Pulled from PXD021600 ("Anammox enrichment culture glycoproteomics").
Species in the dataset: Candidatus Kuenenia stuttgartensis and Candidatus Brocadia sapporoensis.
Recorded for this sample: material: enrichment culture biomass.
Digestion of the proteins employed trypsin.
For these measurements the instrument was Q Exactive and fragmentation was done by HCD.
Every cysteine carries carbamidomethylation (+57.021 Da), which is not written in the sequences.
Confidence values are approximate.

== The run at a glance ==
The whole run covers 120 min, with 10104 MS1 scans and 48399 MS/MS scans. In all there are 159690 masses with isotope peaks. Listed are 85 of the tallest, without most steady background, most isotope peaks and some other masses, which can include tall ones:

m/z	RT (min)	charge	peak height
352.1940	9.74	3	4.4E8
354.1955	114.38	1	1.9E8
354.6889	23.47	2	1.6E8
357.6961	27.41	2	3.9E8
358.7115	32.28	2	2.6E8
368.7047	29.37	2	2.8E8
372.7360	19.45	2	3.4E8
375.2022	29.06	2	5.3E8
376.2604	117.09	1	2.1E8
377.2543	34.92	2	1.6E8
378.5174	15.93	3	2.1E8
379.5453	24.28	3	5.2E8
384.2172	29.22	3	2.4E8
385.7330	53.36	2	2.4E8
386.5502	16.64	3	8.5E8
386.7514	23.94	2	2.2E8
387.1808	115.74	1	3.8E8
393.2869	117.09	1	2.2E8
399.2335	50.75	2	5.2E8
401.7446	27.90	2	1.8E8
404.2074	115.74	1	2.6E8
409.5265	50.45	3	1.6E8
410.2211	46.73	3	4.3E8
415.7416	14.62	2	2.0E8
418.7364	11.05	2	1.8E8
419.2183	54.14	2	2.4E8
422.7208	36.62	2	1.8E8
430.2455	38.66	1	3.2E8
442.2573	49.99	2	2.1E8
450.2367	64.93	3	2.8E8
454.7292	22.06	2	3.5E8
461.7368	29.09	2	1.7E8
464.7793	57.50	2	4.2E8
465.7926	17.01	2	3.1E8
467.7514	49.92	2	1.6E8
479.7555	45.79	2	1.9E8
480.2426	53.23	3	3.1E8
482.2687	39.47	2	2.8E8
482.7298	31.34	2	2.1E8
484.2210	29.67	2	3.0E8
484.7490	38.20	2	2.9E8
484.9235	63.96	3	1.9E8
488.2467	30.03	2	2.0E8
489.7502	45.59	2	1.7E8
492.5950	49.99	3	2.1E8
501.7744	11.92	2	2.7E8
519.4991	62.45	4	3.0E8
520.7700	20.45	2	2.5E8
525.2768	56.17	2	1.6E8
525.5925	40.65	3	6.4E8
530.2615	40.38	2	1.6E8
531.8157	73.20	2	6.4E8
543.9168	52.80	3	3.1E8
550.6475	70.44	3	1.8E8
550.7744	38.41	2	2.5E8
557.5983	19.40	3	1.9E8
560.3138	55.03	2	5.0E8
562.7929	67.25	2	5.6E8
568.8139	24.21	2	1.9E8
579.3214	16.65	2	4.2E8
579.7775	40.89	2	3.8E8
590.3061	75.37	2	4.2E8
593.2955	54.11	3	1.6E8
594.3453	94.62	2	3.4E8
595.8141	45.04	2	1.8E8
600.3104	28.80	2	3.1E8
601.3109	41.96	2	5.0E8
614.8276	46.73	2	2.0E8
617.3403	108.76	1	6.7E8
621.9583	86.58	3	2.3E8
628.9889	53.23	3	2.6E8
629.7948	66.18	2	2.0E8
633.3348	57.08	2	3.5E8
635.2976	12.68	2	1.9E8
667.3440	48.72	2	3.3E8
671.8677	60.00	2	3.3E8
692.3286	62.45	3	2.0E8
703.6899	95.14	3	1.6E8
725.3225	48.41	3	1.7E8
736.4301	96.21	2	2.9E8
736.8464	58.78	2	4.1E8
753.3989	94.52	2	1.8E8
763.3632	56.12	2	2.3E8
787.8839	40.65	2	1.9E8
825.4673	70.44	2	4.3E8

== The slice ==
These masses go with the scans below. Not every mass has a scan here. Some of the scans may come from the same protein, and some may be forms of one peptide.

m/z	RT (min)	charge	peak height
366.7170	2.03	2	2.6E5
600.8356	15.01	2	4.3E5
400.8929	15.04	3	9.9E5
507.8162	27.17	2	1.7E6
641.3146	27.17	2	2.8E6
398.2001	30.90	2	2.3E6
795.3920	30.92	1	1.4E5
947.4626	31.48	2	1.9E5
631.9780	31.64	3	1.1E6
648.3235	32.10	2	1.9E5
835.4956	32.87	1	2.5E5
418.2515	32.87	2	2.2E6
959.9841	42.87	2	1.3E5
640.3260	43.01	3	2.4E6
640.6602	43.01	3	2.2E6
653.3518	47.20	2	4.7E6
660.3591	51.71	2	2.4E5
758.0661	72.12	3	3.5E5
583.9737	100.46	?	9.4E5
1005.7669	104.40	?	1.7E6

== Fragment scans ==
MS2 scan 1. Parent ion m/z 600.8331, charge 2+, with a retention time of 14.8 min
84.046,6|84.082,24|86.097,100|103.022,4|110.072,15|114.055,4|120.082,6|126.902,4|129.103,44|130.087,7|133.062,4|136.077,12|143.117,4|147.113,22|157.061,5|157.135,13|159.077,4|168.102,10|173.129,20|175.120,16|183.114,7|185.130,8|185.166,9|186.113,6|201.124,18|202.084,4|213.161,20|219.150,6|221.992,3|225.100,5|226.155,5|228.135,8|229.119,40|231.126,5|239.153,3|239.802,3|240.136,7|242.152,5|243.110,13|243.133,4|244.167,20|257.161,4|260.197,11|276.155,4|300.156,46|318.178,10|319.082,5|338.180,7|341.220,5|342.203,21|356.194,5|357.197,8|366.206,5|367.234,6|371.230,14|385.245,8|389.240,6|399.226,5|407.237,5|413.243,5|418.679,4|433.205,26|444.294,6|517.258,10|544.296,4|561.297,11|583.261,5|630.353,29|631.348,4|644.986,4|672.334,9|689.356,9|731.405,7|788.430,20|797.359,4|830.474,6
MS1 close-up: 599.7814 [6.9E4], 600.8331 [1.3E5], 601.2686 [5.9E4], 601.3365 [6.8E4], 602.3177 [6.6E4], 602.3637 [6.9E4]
Matches: {"IDAIVQKDGNK": "confident"}
Source protein: Exported protein (KsCSTR_20780, Q1Q2W2, Kuenenia stuttgartiensis)
Fragment matches:
84.05 imm Q-NH3
84.08 imm K-NH3
86.10 imm L/I
129.10 y1-H2O
130.09 y1-NH3
147.11 y1
201.12 a2
229.12 b2
300.16 b3
318.18 y3
341.22 internal IVQ
385.25 a4
399.23 internal DAIV
413.24 b4
433.21 y4
544.30 y10²⁺
561.30 y5
672.33 y6-NH3
689.36 y6
788.43 y7

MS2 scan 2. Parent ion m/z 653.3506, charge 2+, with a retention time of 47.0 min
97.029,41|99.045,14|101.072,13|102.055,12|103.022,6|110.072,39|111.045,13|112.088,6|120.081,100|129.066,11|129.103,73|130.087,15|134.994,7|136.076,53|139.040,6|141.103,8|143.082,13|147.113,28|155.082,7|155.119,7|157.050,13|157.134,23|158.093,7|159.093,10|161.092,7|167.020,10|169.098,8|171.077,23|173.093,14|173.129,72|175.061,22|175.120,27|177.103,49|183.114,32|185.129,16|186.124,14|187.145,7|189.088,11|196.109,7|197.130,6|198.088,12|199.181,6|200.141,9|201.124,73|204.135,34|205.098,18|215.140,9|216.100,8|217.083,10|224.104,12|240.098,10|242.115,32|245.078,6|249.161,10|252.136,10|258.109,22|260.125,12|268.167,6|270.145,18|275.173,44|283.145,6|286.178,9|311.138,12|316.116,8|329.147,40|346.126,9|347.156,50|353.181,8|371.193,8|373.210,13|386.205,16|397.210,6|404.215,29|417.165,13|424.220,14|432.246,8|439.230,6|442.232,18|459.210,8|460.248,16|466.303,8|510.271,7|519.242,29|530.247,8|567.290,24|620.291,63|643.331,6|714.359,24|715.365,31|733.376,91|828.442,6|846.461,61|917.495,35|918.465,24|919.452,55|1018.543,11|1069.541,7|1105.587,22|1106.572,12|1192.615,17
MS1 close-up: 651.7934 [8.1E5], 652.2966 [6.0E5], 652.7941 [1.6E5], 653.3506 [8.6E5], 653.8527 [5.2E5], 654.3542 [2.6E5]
Matches: {"ISSTAILTDEAGK": "confident"}
Source protein: Exported protein (KsCSTR_20780, Q1Q2W2, Kuenenia stuttgartiensis)
Fragment matches:
102.06 imm E
129.10 y1-H2O
130.09 y1-NH3
147.11 y1
173.13 a2
183.11 b2-H2O
186.12 y2-H2O
201.12 b2
204.14 y2
240.10 internal EAG-H2O
242.12 internal STA-H2O
258.11 internal EAG
260.13 internal STA
268.17 internal TAI-H2O
270.15 b3-H2O
275.17 y3
286.18 internal TAI
316.12 internal DEA
346.13 internal TDE
347.16 internal SSTA
371.19 b4-H2O
373.21 internal STAI
386.21 y4-H2O
404.22 y4
417.17 internal TDEA
442.23 b5-H2O
459.21 internal LTDE
519.24 y5
620.29 y6
715.37 y7-H2O
733.38 y7
828.44 y8-H2O
846.46 y8
917.50 y9
1018.54 y10
1105.59 y11
1192.62 y12

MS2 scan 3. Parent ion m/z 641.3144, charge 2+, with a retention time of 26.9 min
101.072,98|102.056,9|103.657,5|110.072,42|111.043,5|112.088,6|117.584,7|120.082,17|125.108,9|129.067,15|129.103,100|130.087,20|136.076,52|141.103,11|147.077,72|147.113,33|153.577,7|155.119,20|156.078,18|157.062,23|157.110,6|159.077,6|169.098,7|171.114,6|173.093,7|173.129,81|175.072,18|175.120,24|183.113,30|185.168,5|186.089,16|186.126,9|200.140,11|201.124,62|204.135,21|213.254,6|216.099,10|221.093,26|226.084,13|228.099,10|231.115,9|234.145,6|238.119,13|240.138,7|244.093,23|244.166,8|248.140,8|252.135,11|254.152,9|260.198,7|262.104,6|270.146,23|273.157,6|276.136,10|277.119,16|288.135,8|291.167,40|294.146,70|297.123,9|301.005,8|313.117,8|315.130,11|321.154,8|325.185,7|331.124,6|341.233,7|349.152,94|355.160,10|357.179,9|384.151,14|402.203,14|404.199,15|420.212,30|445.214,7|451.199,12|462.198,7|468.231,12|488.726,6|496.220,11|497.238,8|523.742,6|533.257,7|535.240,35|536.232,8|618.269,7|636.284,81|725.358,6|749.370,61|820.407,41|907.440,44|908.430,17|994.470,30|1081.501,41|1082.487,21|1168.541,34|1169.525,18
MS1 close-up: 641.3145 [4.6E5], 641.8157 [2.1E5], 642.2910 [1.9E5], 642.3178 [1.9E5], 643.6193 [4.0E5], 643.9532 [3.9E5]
Matches: {"LSSSSALTDESGK": "confident"}
Source protein: Exported protein (KsCSTR_20780, Q1Q2W2, Kuenenia stuttgartiensis)
Fragment matches:
102.06 imm E
129.10 y1-H2O
130.09 y1-NH3
147.11 y1
173.13 a2
183.11 b2-H2O
186.13 y2-H2O
201.12 b2
204.14 y2
244.09 internal SSS-H2O
262.10 internal SSS
270.15 b3-H2O
273.16 y3-H2O
291.17 y3
357.18 b4-H2O
402.20 y4-H2O
420.21 y4
445.21 y9-H2O²⁺
533.26 b6
535.24 y5
618.27 y6-H2O
636.28 y6
749.37 y7
820.41 y8
907.44 y9
994.47 y10
1081.50 y11
1168.54 y12

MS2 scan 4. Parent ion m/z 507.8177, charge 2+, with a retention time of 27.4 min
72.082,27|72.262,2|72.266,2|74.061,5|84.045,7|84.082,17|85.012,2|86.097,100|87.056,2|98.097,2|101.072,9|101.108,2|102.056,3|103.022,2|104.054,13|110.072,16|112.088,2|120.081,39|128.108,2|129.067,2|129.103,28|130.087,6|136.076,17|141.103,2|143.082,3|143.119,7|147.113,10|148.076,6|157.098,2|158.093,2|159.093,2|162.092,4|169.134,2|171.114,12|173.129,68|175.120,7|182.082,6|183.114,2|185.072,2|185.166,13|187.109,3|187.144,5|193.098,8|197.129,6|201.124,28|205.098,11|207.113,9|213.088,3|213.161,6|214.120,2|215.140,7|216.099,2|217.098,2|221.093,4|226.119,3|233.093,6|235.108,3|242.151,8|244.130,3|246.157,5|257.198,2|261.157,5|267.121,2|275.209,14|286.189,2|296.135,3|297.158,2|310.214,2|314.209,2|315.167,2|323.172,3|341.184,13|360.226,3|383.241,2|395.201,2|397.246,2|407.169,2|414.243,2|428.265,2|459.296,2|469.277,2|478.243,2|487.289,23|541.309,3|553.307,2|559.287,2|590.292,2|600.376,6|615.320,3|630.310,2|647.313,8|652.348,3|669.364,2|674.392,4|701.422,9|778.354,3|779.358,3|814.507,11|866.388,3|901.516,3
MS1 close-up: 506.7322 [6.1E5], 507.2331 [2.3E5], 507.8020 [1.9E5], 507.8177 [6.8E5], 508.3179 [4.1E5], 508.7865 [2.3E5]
Matches: {"TVITLPDKK": "confident"}
Source protein: Exported protein (KsCSTR_20780, Q1Q2W2, Kuenenia stuttgartiensis)
Fragment matches:
72.08 imm V
74.06 a1
84.08 imm K-NH3
86.10 imm L/I
101.11 imm K
129.10 y1-H2O
130.09 y1-NH3
147.11 y1
173.13 a2
183.11 b2-H2O
185.17 internal VI-CO
187.14 internal IT-CO
197.13 internal IT-H2O
201.12 b2
213.09 internal PD
213.16 internal VI
215.14 internal IT
244.13 internal DK
257.20 y2-H2O
275.21 y2
314.21 b3
341.18 internal PDK
397.25 b4-H2O
469.28 y4-H2O
487.29 y4
600.38 y5
701.42 y6
814.51 y7

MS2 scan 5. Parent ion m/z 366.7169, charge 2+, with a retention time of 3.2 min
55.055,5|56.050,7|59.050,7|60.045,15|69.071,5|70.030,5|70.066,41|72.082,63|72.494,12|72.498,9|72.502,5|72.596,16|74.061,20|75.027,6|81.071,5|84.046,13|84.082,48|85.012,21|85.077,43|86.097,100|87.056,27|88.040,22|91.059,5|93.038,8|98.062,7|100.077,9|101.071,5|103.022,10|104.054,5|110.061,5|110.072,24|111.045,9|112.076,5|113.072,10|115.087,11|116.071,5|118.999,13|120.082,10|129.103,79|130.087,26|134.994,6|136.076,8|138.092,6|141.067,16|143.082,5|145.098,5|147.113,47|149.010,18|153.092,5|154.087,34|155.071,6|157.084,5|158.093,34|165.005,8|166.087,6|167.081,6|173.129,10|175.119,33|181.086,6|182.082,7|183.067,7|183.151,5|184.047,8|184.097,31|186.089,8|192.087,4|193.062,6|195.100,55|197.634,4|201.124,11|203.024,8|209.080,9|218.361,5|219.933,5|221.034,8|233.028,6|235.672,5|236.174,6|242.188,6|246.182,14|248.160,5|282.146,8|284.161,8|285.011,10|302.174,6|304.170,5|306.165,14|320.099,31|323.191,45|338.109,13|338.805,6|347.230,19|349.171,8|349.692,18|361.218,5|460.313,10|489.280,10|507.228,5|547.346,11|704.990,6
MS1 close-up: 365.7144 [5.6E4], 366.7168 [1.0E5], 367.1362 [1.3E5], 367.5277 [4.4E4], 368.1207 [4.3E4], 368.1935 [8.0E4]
Matches: {"NASITVK": "fairly confident"}
Source protein: Exported protein (KsCSTR_20780, Q1Q2W2, Kuenenia stuttgartiensis)
Fragment matches:
60.05 imm S
72.08 imm V
74.06 imm T
84.08 imm K-NH3
86.10 imm L/I
87.06 a1
129.10 y1-H2O
130.09 y1-NH3
147.11 y1
158.09 a2
186.09 b2
246.18 y2
284.16 internal SIT-H2O
302.17 internal SIT
347.23 y3
460.31 y4
547.35 y5

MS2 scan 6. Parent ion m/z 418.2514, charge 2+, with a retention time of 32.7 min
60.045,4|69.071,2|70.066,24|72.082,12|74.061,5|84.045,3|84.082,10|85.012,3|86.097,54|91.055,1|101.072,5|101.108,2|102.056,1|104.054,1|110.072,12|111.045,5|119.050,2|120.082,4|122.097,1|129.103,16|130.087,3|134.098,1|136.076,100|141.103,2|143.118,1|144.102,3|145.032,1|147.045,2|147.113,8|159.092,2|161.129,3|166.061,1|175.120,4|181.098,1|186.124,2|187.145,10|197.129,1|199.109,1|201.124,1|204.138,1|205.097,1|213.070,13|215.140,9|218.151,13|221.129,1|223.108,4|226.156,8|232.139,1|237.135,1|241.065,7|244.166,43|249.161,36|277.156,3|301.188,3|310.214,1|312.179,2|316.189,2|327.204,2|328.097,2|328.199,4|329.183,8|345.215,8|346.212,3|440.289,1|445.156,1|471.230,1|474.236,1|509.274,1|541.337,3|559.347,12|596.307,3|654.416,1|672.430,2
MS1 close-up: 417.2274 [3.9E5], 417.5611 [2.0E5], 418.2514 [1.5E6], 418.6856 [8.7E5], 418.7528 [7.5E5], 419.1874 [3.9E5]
Matches: {"YITLTPK": "confident"}
Source protein: Exported protein (KsCSTR_20780, Q1Q2W2, Kuenenia stuttgartiensis)
Fragment matches:
70.07 imm P
74.06 imm T
84.08 imm K-NH3
86.10 imm L/I
101.11 imm K
129.10 y1-H2O
130.09 y1-NH3
136.08 imm Y
147.11 y1
181.10 internal TP-H2O
187.15 internal IT-CO
197.13 internal IT-H2O
199.11 internal TP
215.14 internal IT
226.16 y2-H2O
244.17 y2
249.16 a2
277.16 b2
316.19 internal TLT
327.20 y3-H2O
345.22 y3
440.29 y4-H2O
541.34 y5-H2O
559.35 y5
654.42 y6-H2O
672.43 y6

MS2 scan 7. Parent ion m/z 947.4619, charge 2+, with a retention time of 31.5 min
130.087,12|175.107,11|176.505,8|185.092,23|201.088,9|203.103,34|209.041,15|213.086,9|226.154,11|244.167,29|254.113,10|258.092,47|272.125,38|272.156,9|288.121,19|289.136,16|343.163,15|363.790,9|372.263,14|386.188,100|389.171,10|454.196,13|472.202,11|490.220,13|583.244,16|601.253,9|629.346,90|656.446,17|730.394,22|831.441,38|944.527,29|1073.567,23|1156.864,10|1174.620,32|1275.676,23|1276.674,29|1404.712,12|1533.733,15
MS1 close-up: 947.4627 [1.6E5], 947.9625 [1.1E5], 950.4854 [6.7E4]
Matches: {"TTSAEETTEITTPCKPK": "confident"}
Source protein: Exported protein (KsCSTR_20780, Q1Q2W2, Kuenenia stuttgartiensis)
Fragment matches:
130.09 y1-NH3
175.11 a2
185.09 b2-H2O
201.09 internal AE
203.10 b2
226.15 y2-H2O
244.17 y2
258.09 internal PC
272.13 b3-H2O
288.12 internal SAE
289.14 internal CK
343.16 b4-H2O
372.26 y3
386.19 internal PCK
389.17 internal TSAE
472.20 b5-H2O
490.22 b5
601.25 b6-H2O
629.35 y5
730.39 y6
831.44 y7
944.53 y8
1073.57 y9
1174.62 y10
1275.68 y11
1276.67 y11 iso1
1404.71 y12

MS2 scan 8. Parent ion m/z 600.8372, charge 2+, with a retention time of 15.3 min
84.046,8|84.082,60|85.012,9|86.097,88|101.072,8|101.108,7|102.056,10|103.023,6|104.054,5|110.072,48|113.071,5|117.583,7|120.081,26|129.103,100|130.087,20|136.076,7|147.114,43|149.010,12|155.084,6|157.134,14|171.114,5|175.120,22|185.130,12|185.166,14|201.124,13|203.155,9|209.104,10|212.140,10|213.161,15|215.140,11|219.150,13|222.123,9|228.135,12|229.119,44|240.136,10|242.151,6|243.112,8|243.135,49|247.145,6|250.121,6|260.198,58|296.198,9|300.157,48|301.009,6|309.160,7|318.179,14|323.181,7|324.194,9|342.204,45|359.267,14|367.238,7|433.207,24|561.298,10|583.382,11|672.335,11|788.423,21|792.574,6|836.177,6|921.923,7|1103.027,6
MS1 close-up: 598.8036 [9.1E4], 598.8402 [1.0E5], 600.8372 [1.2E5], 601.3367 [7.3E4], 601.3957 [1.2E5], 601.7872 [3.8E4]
The same precursor as scan 1 and at about the same time. The peaks in common include that scan's b2, b3, y1, y3, y4, y5 and y7.
Matches: {"IDAIVQKDGNK": "fairly confident"}
Source protein: Exported protein (KsCSTR_20780, Q1Q2W2, Kuenenia stuttgartiensis)
Fragment matches:
84.05 imm Q-NH3
84.08 imm K-NH3
86.10 imm L/I
101.07 imm Q
101.11 imm K
129.10 y1-H2O
130.09 y1-NH3
147.11 y1
201.12 a2
229.12 b2
300.16 b3
318.18 y3
433.21 y4
561.30 y5
672.34 y6-NH3
788.42 y7

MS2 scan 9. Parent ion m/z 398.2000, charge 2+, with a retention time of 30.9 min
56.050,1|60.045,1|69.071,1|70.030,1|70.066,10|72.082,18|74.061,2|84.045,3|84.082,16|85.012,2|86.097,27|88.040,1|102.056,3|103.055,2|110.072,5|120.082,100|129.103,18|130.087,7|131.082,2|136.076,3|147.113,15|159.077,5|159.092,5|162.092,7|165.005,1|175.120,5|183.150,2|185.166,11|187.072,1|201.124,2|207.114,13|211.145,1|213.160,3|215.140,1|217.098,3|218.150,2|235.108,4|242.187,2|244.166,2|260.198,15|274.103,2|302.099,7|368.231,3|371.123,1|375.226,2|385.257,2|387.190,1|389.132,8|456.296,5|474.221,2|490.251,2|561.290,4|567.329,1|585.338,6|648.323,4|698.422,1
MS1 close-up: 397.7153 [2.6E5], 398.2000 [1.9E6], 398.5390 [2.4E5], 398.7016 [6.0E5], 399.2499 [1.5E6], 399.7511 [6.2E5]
Matches: {"FSADDIK": "confident"}
Source protein: Exported protein (KsCSTR_20780, Q1Q2W2, Kuenenia stuttgartiensis)
Fragment matches:
60.05 imm S
84.08 imm K-NH3
86.10 imm L/I
88.04 imm D
120.08 imm F
129.10 y1-H2O
130.09 y1-NH3
131.08 internal SA-CO
147.11 y1
159.08 internal SA
187.07 internal AD
207.11 a2
217.10 b2-H2O
235.11 b2
242.19 y2-H2O
260.20 y2
274.10 internal SAD
302.10 internal ADD
375.23 y3
389.13 internal SADD
490.25 y4
561.29 y5
648.32 y6

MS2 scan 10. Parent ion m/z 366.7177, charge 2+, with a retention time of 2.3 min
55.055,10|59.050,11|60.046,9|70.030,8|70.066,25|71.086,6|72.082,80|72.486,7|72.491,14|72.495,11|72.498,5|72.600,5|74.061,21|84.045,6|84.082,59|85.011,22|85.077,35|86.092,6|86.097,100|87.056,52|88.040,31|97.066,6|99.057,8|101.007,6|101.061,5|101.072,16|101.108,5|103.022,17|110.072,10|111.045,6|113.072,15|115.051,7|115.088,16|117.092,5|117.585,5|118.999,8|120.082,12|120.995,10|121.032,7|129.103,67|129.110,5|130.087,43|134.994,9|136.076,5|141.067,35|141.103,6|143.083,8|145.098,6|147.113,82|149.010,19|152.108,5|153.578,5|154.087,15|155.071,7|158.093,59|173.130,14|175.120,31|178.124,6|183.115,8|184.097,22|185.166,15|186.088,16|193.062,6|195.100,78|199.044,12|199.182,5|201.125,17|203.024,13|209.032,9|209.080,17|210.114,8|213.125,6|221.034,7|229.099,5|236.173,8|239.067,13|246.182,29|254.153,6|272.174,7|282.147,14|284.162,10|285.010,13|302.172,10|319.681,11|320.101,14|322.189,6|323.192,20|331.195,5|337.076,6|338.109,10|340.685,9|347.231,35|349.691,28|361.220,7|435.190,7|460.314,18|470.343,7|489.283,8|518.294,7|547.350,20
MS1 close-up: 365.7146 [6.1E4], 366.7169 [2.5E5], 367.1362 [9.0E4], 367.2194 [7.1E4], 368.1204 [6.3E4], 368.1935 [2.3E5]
Same precursor as scan 5. Recurring here: that scan's b2, y1, y2, y3, y4 and y5.
Matches: {"NASITVK": "confident"}
Source protein: Exported protein (KsCSTR_20780, Q1Q2W2, Kuenenia stuttgartiensis)
Fragment matches:
60.05 imm S
72.08 imm V
74.06 imm T
84.08 imm K-NH3
86.10 imm L/I
87.06 a1
101.11 imm K
129.10 y1-H2O
130.09 y1-NH3
147.11 y1
158.09 a2
186.09 b2
246.18 y2
284.16 internal SIT-H2O
302.17 internal SIT
347.23 y3
460.31 y4
547.35 y5

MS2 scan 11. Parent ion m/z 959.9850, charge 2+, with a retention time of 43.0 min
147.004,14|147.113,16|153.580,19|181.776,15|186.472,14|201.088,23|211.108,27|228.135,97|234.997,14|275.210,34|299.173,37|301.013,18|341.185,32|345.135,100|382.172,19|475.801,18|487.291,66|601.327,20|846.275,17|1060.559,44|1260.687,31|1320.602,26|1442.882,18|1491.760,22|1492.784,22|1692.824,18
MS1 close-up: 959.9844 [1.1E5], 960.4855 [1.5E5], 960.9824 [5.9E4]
Matches: {"VQAEACSLGSLTTNPDKK": "confident"}
Source protein: Exported protein (KsCSTR_20780, Q1Q2W2, Kuenenia stuttgartiensis)
Fragment matches:
147.11 y1
201.09 internal AE
211.11 b2-NH3
228.14 b2
275.21 y2
299.17 b3
341.19 internal PDK
487.29 y4
601.33 y5
1060.56 y10
1260.69 y12
1491.76 y14

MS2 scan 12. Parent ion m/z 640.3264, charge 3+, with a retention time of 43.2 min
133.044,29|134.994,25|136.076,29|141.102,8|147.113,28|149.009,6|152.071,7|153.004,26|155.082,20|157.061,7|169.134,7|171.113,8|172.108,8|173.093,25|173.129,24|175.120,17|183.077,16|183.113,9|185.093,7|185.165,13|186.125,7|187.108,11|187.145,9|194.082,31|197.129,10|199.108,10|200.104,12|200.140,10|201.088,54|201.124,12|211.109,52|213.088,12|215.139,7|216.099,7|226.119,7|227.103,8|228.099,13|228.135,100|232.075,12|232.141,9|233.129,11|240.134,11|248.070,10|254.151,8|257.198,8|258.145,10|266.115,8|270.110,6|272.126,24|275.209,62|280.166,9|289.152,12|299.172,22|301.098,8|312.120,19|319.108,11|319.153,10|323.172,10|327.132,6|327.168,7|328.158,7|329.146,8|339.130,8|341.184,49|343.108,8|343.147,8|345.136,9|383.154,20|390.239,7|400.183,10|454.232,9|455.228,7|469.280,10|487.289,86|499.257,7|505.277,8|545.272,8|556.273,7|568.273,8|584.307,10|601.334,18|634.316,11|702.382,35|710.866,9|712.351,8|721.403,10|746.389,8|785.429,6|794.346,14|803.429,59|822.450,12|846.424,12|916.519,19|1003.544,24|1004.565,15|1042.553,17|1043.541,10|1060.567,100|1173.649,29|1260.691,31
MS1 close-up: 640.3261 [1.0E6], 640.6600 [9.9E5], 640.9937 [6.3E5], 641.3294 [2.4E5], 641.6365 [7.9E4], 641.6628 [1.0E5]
The same neutral mass as scan 11, at another charge and at about the same time. Shared peaks include scan 11's b2, b3, y1, y2, y4, y5, y10 and y12.
Matches: {"VQAEACSLGSLTTNPDKK": "confident"}
Source protein: Exported protein (KsCSTR_20780, Q1Q2W2, Kuenenia stuttgartiensis)
Fragment matches:
133.04 imm C(cam)
147.11 y1
171.11 internal LG
172.11 internal QA-CO
173.09 internal AE-CO
173.13 internal SL-CO
183.08 internal AE-H2O
183.11 internal SL-H2O
185.09 internal PD-CO
187.11 y3-NH3²⁺
187.15 internal LT-CO
197.13 internal LT-H2O
200.10 internal QA
200.14 a2
201.09 internal AE
201.12 internal SL
211.11 b2-NH3
213.09 internal PD
215.14 internal LT
216.10 internal TN
228.14 b2
232.08 internal AC
240.13 internal SLG-H2O
248.07 internal CS
257.20 y2-H2O
258.15 internal SLG
272.13 internal AEA
275.21 y2
299.17 b3
301.10 internal ACS-H2O
319.11 internal ACS
327.13 internal NPD
329.15 internal QAE
341.18 internal PDK
390.24 y3
400.18 internal QAEA
455.23 internal NPDK
469.28 y4-H2O
487.29 y4
499.26 b5
584.31 y5-NH3
601.33 y5
634.32 p-H2O³⁺
702.38 y6
710.87 y13²⁺
746.39 y14²⁺
785.43 y7-H2O
803.43 y7
846.42 y16²⁺
916.52 y8
1003.54 y9
1042.55 y10-H2O
1043.54 y10-NH3
1060.57 y10
1173.65 y11
1260.69 y12

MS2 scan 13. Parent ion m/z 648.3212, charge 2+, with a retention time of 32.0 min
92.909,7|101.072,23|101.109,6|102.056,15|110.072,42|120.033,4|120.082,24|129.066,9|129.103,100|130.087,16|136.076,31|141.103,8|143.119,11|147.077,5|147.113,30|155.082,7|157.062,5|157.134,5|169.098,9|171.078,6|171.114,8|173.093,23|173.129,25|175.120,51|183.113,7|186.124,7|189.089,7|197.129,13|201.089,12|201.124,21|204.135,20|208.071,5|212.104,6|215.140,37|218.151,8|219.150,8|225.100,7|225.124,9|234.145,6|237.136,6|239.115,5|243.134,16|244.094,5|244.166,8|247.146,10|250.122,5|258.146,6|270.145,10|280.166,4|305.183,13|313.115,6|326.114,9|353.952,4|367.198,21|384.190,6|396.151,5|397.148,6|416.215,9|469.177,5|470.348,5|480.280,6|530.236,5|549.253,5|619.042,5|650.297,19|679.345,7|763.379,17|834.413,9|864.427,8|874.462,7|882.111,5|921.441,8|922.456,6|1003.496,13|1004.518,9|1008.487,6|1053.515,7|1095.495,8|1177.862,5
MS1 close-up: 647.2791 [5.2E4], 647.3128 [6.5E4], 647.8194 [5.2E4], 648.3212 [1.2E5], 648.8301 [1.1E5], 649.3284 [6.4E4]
Matches: unassigned

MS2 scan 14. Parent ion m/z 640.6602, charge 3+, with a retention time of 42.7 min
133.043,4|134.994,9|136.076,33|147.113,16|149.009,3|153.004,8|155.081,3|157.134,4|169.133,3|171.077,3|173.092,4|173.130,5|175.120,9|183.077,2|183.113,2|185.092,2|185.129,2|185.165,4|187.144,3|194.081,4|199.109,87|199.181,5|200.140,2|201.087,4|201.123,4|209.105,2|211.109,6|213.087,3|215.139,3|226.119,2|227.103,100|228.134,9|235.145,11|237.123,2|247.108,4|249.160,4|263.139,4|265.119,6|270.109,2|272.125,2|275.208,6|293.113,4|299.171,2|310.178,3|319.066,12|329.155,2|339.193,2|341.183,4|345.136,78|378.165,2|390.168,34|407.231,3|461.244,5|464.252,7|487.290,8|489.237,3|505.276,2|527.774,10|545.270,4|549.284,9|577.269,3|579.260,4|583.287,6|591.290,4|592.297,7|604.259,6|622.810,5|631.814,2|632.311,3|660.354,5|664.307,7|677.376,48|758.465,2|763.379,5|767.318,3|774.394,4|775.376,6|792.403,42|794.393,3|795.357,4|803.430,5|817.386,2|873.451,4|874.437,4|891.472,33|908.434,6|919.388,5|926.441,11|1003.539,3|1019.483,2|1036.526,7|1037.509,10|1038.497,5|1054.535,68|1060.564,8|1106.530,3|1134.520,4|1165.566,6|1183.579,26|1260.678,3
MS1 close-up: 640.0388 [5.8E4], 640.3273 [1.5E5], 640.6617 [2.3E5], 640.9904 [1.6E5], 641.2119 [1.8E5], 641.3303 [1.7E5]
Matches: {"VQAEACSLGSLTTNPDKK at M+1": "leaning"}
Source protein: Exported protein (KsCSTR_20780, Q1Q2W2, Kuenenia stuttgartiensis), if the peptide is right
Fragment matches:
133.04 imm C(cam)
147.11 y1
200.14 a2
211.11 b2-NH3
228.13 b2
235.15 y4-H2O²⁺
275.21 y2
299.17 b3
487.29 y4
803.43 y7
1003.54 y9
1060.56 y10
1260.68 y12

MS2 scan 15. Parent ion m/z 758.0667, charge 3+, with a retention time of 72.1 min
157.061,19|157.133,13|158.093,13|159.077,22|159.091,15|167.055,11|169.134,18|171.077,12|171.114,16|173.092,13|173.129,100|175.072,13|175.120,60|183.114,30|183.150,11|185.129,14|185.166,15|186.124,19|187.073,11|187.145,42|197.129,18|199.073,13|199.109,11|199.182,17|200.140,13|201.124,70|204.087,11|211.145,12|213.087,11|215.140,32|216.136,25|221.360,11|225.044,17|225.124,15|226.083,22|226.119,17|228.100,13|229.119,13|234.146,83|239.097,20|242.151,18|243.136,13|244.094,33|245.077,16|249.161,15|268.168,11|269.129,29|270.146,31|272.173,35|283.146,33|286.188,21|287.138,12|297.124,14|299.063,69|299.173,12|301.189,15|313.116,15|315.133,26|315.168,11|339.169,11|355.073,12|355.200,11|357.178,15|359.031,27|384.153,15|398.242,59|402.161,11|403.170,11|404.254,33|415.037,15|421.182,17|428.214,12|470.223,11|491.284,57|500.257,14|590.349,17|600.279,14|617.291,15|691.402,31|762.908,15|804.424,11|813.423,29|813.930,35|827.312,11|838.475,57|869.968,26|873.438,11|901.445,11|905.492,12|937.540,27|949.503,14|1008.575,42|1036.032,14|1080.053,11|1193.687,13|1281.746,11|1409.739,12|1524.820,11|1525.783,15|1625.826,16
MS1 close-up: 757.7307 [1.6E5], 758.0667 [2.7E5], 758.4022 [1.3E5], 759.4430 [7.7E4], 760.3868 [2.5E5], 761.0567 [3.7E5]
Matches: {"LSSSSALTDESGKAVFTVSGISK at M+1": "confident"}
Source protein: Exported protein (KsCSTR_20780, Q1Q2W2, Kuenenia stuttgartiensis)
Fragment matches:
173.13 a2
183.11 b2-H2O
201.12 b2
216.14 y2-H2O
234.15 y2
270.15 b3-H2O
357.18 b4-H2O
404.25 y4
491.28 y5
590.35 y6
691.40 y7
762.91 y15²⁺
804.42 y16-H2O²⁺
813.42 y16²⁺
813.93 y16²⁺ iso1
838.48 y8
869.97 y17²⁺
905.49 y18²⁺
937.54 y9
1008.58 y10
1036.03 y21²⁺
1193.69 y12
1409.74 y14
1524.82 y15
1625.83 y16

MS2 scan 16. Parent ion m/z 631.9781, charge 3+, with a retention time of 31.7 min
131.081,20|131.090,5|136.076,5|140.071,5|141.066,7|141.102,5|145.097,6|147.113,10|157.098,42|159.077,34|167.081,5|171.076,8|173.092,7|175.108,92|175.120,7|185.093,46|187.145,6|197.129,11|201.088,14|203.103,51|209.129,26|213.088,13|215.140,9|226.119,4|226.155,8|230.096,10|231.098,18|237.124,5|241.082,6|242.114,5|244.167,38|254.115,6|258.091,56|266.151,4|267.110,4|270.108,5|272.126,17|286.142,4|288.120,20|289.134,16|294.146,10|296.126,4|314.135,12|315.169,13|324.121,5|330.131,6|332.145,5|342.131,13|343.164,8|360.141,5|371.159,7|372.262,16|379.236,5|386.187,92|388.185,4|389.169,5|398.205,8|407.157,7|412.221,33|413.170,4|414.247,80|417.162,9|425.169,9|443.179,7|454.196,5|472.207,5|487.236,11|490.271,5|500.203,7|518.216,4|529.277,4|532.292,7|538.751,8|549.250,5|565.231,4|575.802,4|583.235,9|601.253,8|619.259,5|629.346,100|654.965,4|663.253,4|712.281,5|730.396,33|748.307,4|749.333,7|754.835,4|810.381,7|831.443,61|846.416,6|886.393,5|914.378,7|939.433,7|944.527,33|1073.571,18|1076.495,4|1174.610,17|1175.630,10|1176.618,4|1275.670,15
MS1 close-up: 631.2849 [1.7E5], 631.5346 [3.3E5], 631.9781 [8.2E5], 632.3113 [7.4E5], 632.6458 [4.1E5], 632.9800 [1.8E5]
The same neutral mass as scan 7, in a different charge state and at about the same time. The peaks in common include scan 7's y3, y5, y6, y7, y8, y9, y10 and y11.
Matches: {"TTSAEETTEITTPCKPK": "confident"}
Source protein: Exported protein (KsCSTR_20780, Q1Q2W2, Kuenenia stuttgartiensis)
Fragment matches:
131.08 internal SA-CO
141.07 internal SA-H2O
147.11 y1
159.08 internal SA
173.09 internal AE-CO
175.11 a2
185.09 b2-H2O
187.15 internal IT-CO
197.13 internal IT-H2O
201.09 internal AE
203.10 b2
213.09 internal ET-H2O
215.14 internal IT
226.16 y2-H2O
230.10 internal PC-CO
231.10 internal ET
244.17 y2
258.09 internal PC
270.11 internal SAE-H2O
272.13 b3-H2O
288.12 internal SAE
289.13 internal CK
314.14 internal ETT-H2O
330.13 internal AEE
332.15 internal ETT
342.13 internal EET-H2O
343.16 b4-H2O
360.14 internal EET
372.26 y3
386.19 internal PCK
389.17 internal TSAE
417.16 internal SAEE
472.21 b5-H2O
487.24 internal TPCK
532.29 y4
601.25 b6-H2O
619.26 b6
629.35 y5
730.40 y6
831.44 y7
846.42 y15²⁺
944.53 y8
1073.57 y9
1174.61 y10
1275.67 y11

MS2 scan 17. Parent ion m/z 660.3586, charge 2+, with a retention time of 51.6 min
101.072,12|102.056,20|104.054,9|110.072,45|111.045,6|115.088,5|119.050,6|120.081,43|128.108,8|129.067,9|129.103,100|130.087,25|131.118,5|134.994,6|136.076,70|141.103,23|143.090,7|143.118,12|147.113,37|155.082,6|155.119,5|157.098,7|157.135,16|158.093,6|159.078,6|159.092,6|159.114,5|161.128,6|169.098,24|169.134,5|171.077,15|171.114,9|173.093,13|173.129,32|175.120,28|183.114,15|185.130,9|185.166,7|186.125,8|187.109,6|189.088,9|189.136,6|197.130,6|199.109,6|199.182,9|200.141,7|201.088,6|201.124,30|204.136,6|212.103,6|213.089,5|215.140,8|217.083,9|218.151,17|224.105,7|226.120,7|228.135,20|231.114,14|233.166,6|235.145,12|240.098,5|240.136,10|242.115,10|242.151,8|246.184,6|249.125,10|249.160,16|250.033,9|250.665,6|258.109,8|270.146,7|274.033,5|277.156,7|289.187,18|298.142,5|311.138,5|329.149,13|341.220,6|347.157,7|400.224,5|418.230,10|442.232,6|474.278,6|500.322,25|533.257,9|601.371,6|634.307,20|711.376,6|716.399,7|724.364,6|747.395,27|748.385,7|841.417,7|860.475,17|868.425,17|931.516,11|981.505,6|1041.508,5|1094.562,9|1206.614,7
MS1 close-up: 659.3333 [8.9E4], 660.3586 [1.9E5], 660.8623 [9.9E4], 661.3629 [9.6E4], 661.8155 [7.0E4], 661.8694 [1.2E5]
Matches: {"ISSTAILTDE(+14.02)AGK": "doubtful", "ISSTAILTDEAGK(+14.02)": "doubtful"}
Too few site-determining ions to place the modification firmly.
Source protein: Exported protein (KsCSTR_20780, Q1Q2W2, Kuenenia stuttgartiensis), if the peptide is right
Fragment matches for the first candidate:
129.10 y1-H2O
130.09 y1-NH3
147.11 y1
173.13 a2
183.11 b2-H2O
186.13 y2-H2O
187.11 y2-NH3
201.12 b2
204.14 y2
270.15 b3-H2O
347.16 internal SSTA
400.22 y4-H2O
418.23 y4
442.23 b5-H2O
533.26 y5
634.31 y6
747.40 y7
860.48 y8
931.52 y9
1206.61 y12

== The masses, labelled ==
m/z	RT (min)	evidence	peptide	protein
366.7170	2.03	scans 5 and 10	NASITVK	Exported protein (Q1Q2W2)
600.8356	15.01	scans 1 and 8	IDAIVQKDGNK	Exported protein (Q1Q2W2)
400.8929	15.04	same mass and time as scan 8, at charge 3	IDAIVQKDGNK	Exported protein (Q1Q2W2)
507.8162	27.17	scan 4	TVITLPDKK	Exported protein (Q1Q2W2)
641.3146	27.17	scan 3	LSSSSALTDESGK	Exported protein (Q1Q2W2)
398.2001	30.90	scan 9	FSADDIK	Exported protein (Q1Q2W2)
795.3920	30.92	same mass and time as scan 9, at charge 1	FSADDIK	Exported protein (Q1Q2W2)
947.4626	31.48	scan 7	TTSAEETTEITTPCKPK	Exported protein (Q1Q2W2)
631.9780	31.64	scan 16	TTSAEETTEITTPCKPK	Exported protein (Q1Q2W2)
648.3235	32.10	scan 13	unknown	-
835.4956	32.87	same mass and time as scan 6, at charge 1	YITLTPK	Exported protein (Q1Q2W2)
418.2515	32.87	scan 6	YITLTPK	Exported protein (Q1Q2W2)
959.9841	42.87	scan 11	VQAEACSLGSLTTNPDKK	Exported protein (Q1Q2W2)
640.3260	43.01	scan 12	VQAEACSLGSLTTNPDKK	Exported protein (Q1Q2W2)
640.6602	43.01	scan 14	VQAEACSLGSLTTNPDKK at M+1 (uncertain)	Exported protein (Q1Q2W2), if the peptide is right
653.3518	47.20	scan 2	ISSTAILTDEAGK	Exported protein (Q1Q2W2)
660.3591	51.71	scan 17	ISSTAILTDE(+14.02)AGK (only a guess)	Exported protein (Q1Q2W2), if the peptide is right
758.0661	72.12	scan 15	LSSSSALTDESGKAVFTVSGISK at M+1	Exported protein (Q1Q2W2)
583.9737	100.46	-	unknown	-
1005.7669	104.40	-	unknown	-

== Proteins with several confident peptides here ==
- Scans 1, 2, 3, 4, 5, 6, 7, 8, 9, 10, 11, 12, 15 and 16: 10 peptides of Exported protein (KsCSTR_20780, Q1Q2W2, Kuenenia stuttgartiensis). These scans cover residues 192-214, 224-230, 300-325, 333-339, 363-369, 411-428, 456-466 and 469-481 of its 516 residues. Scans 14 and 17 may belong here too.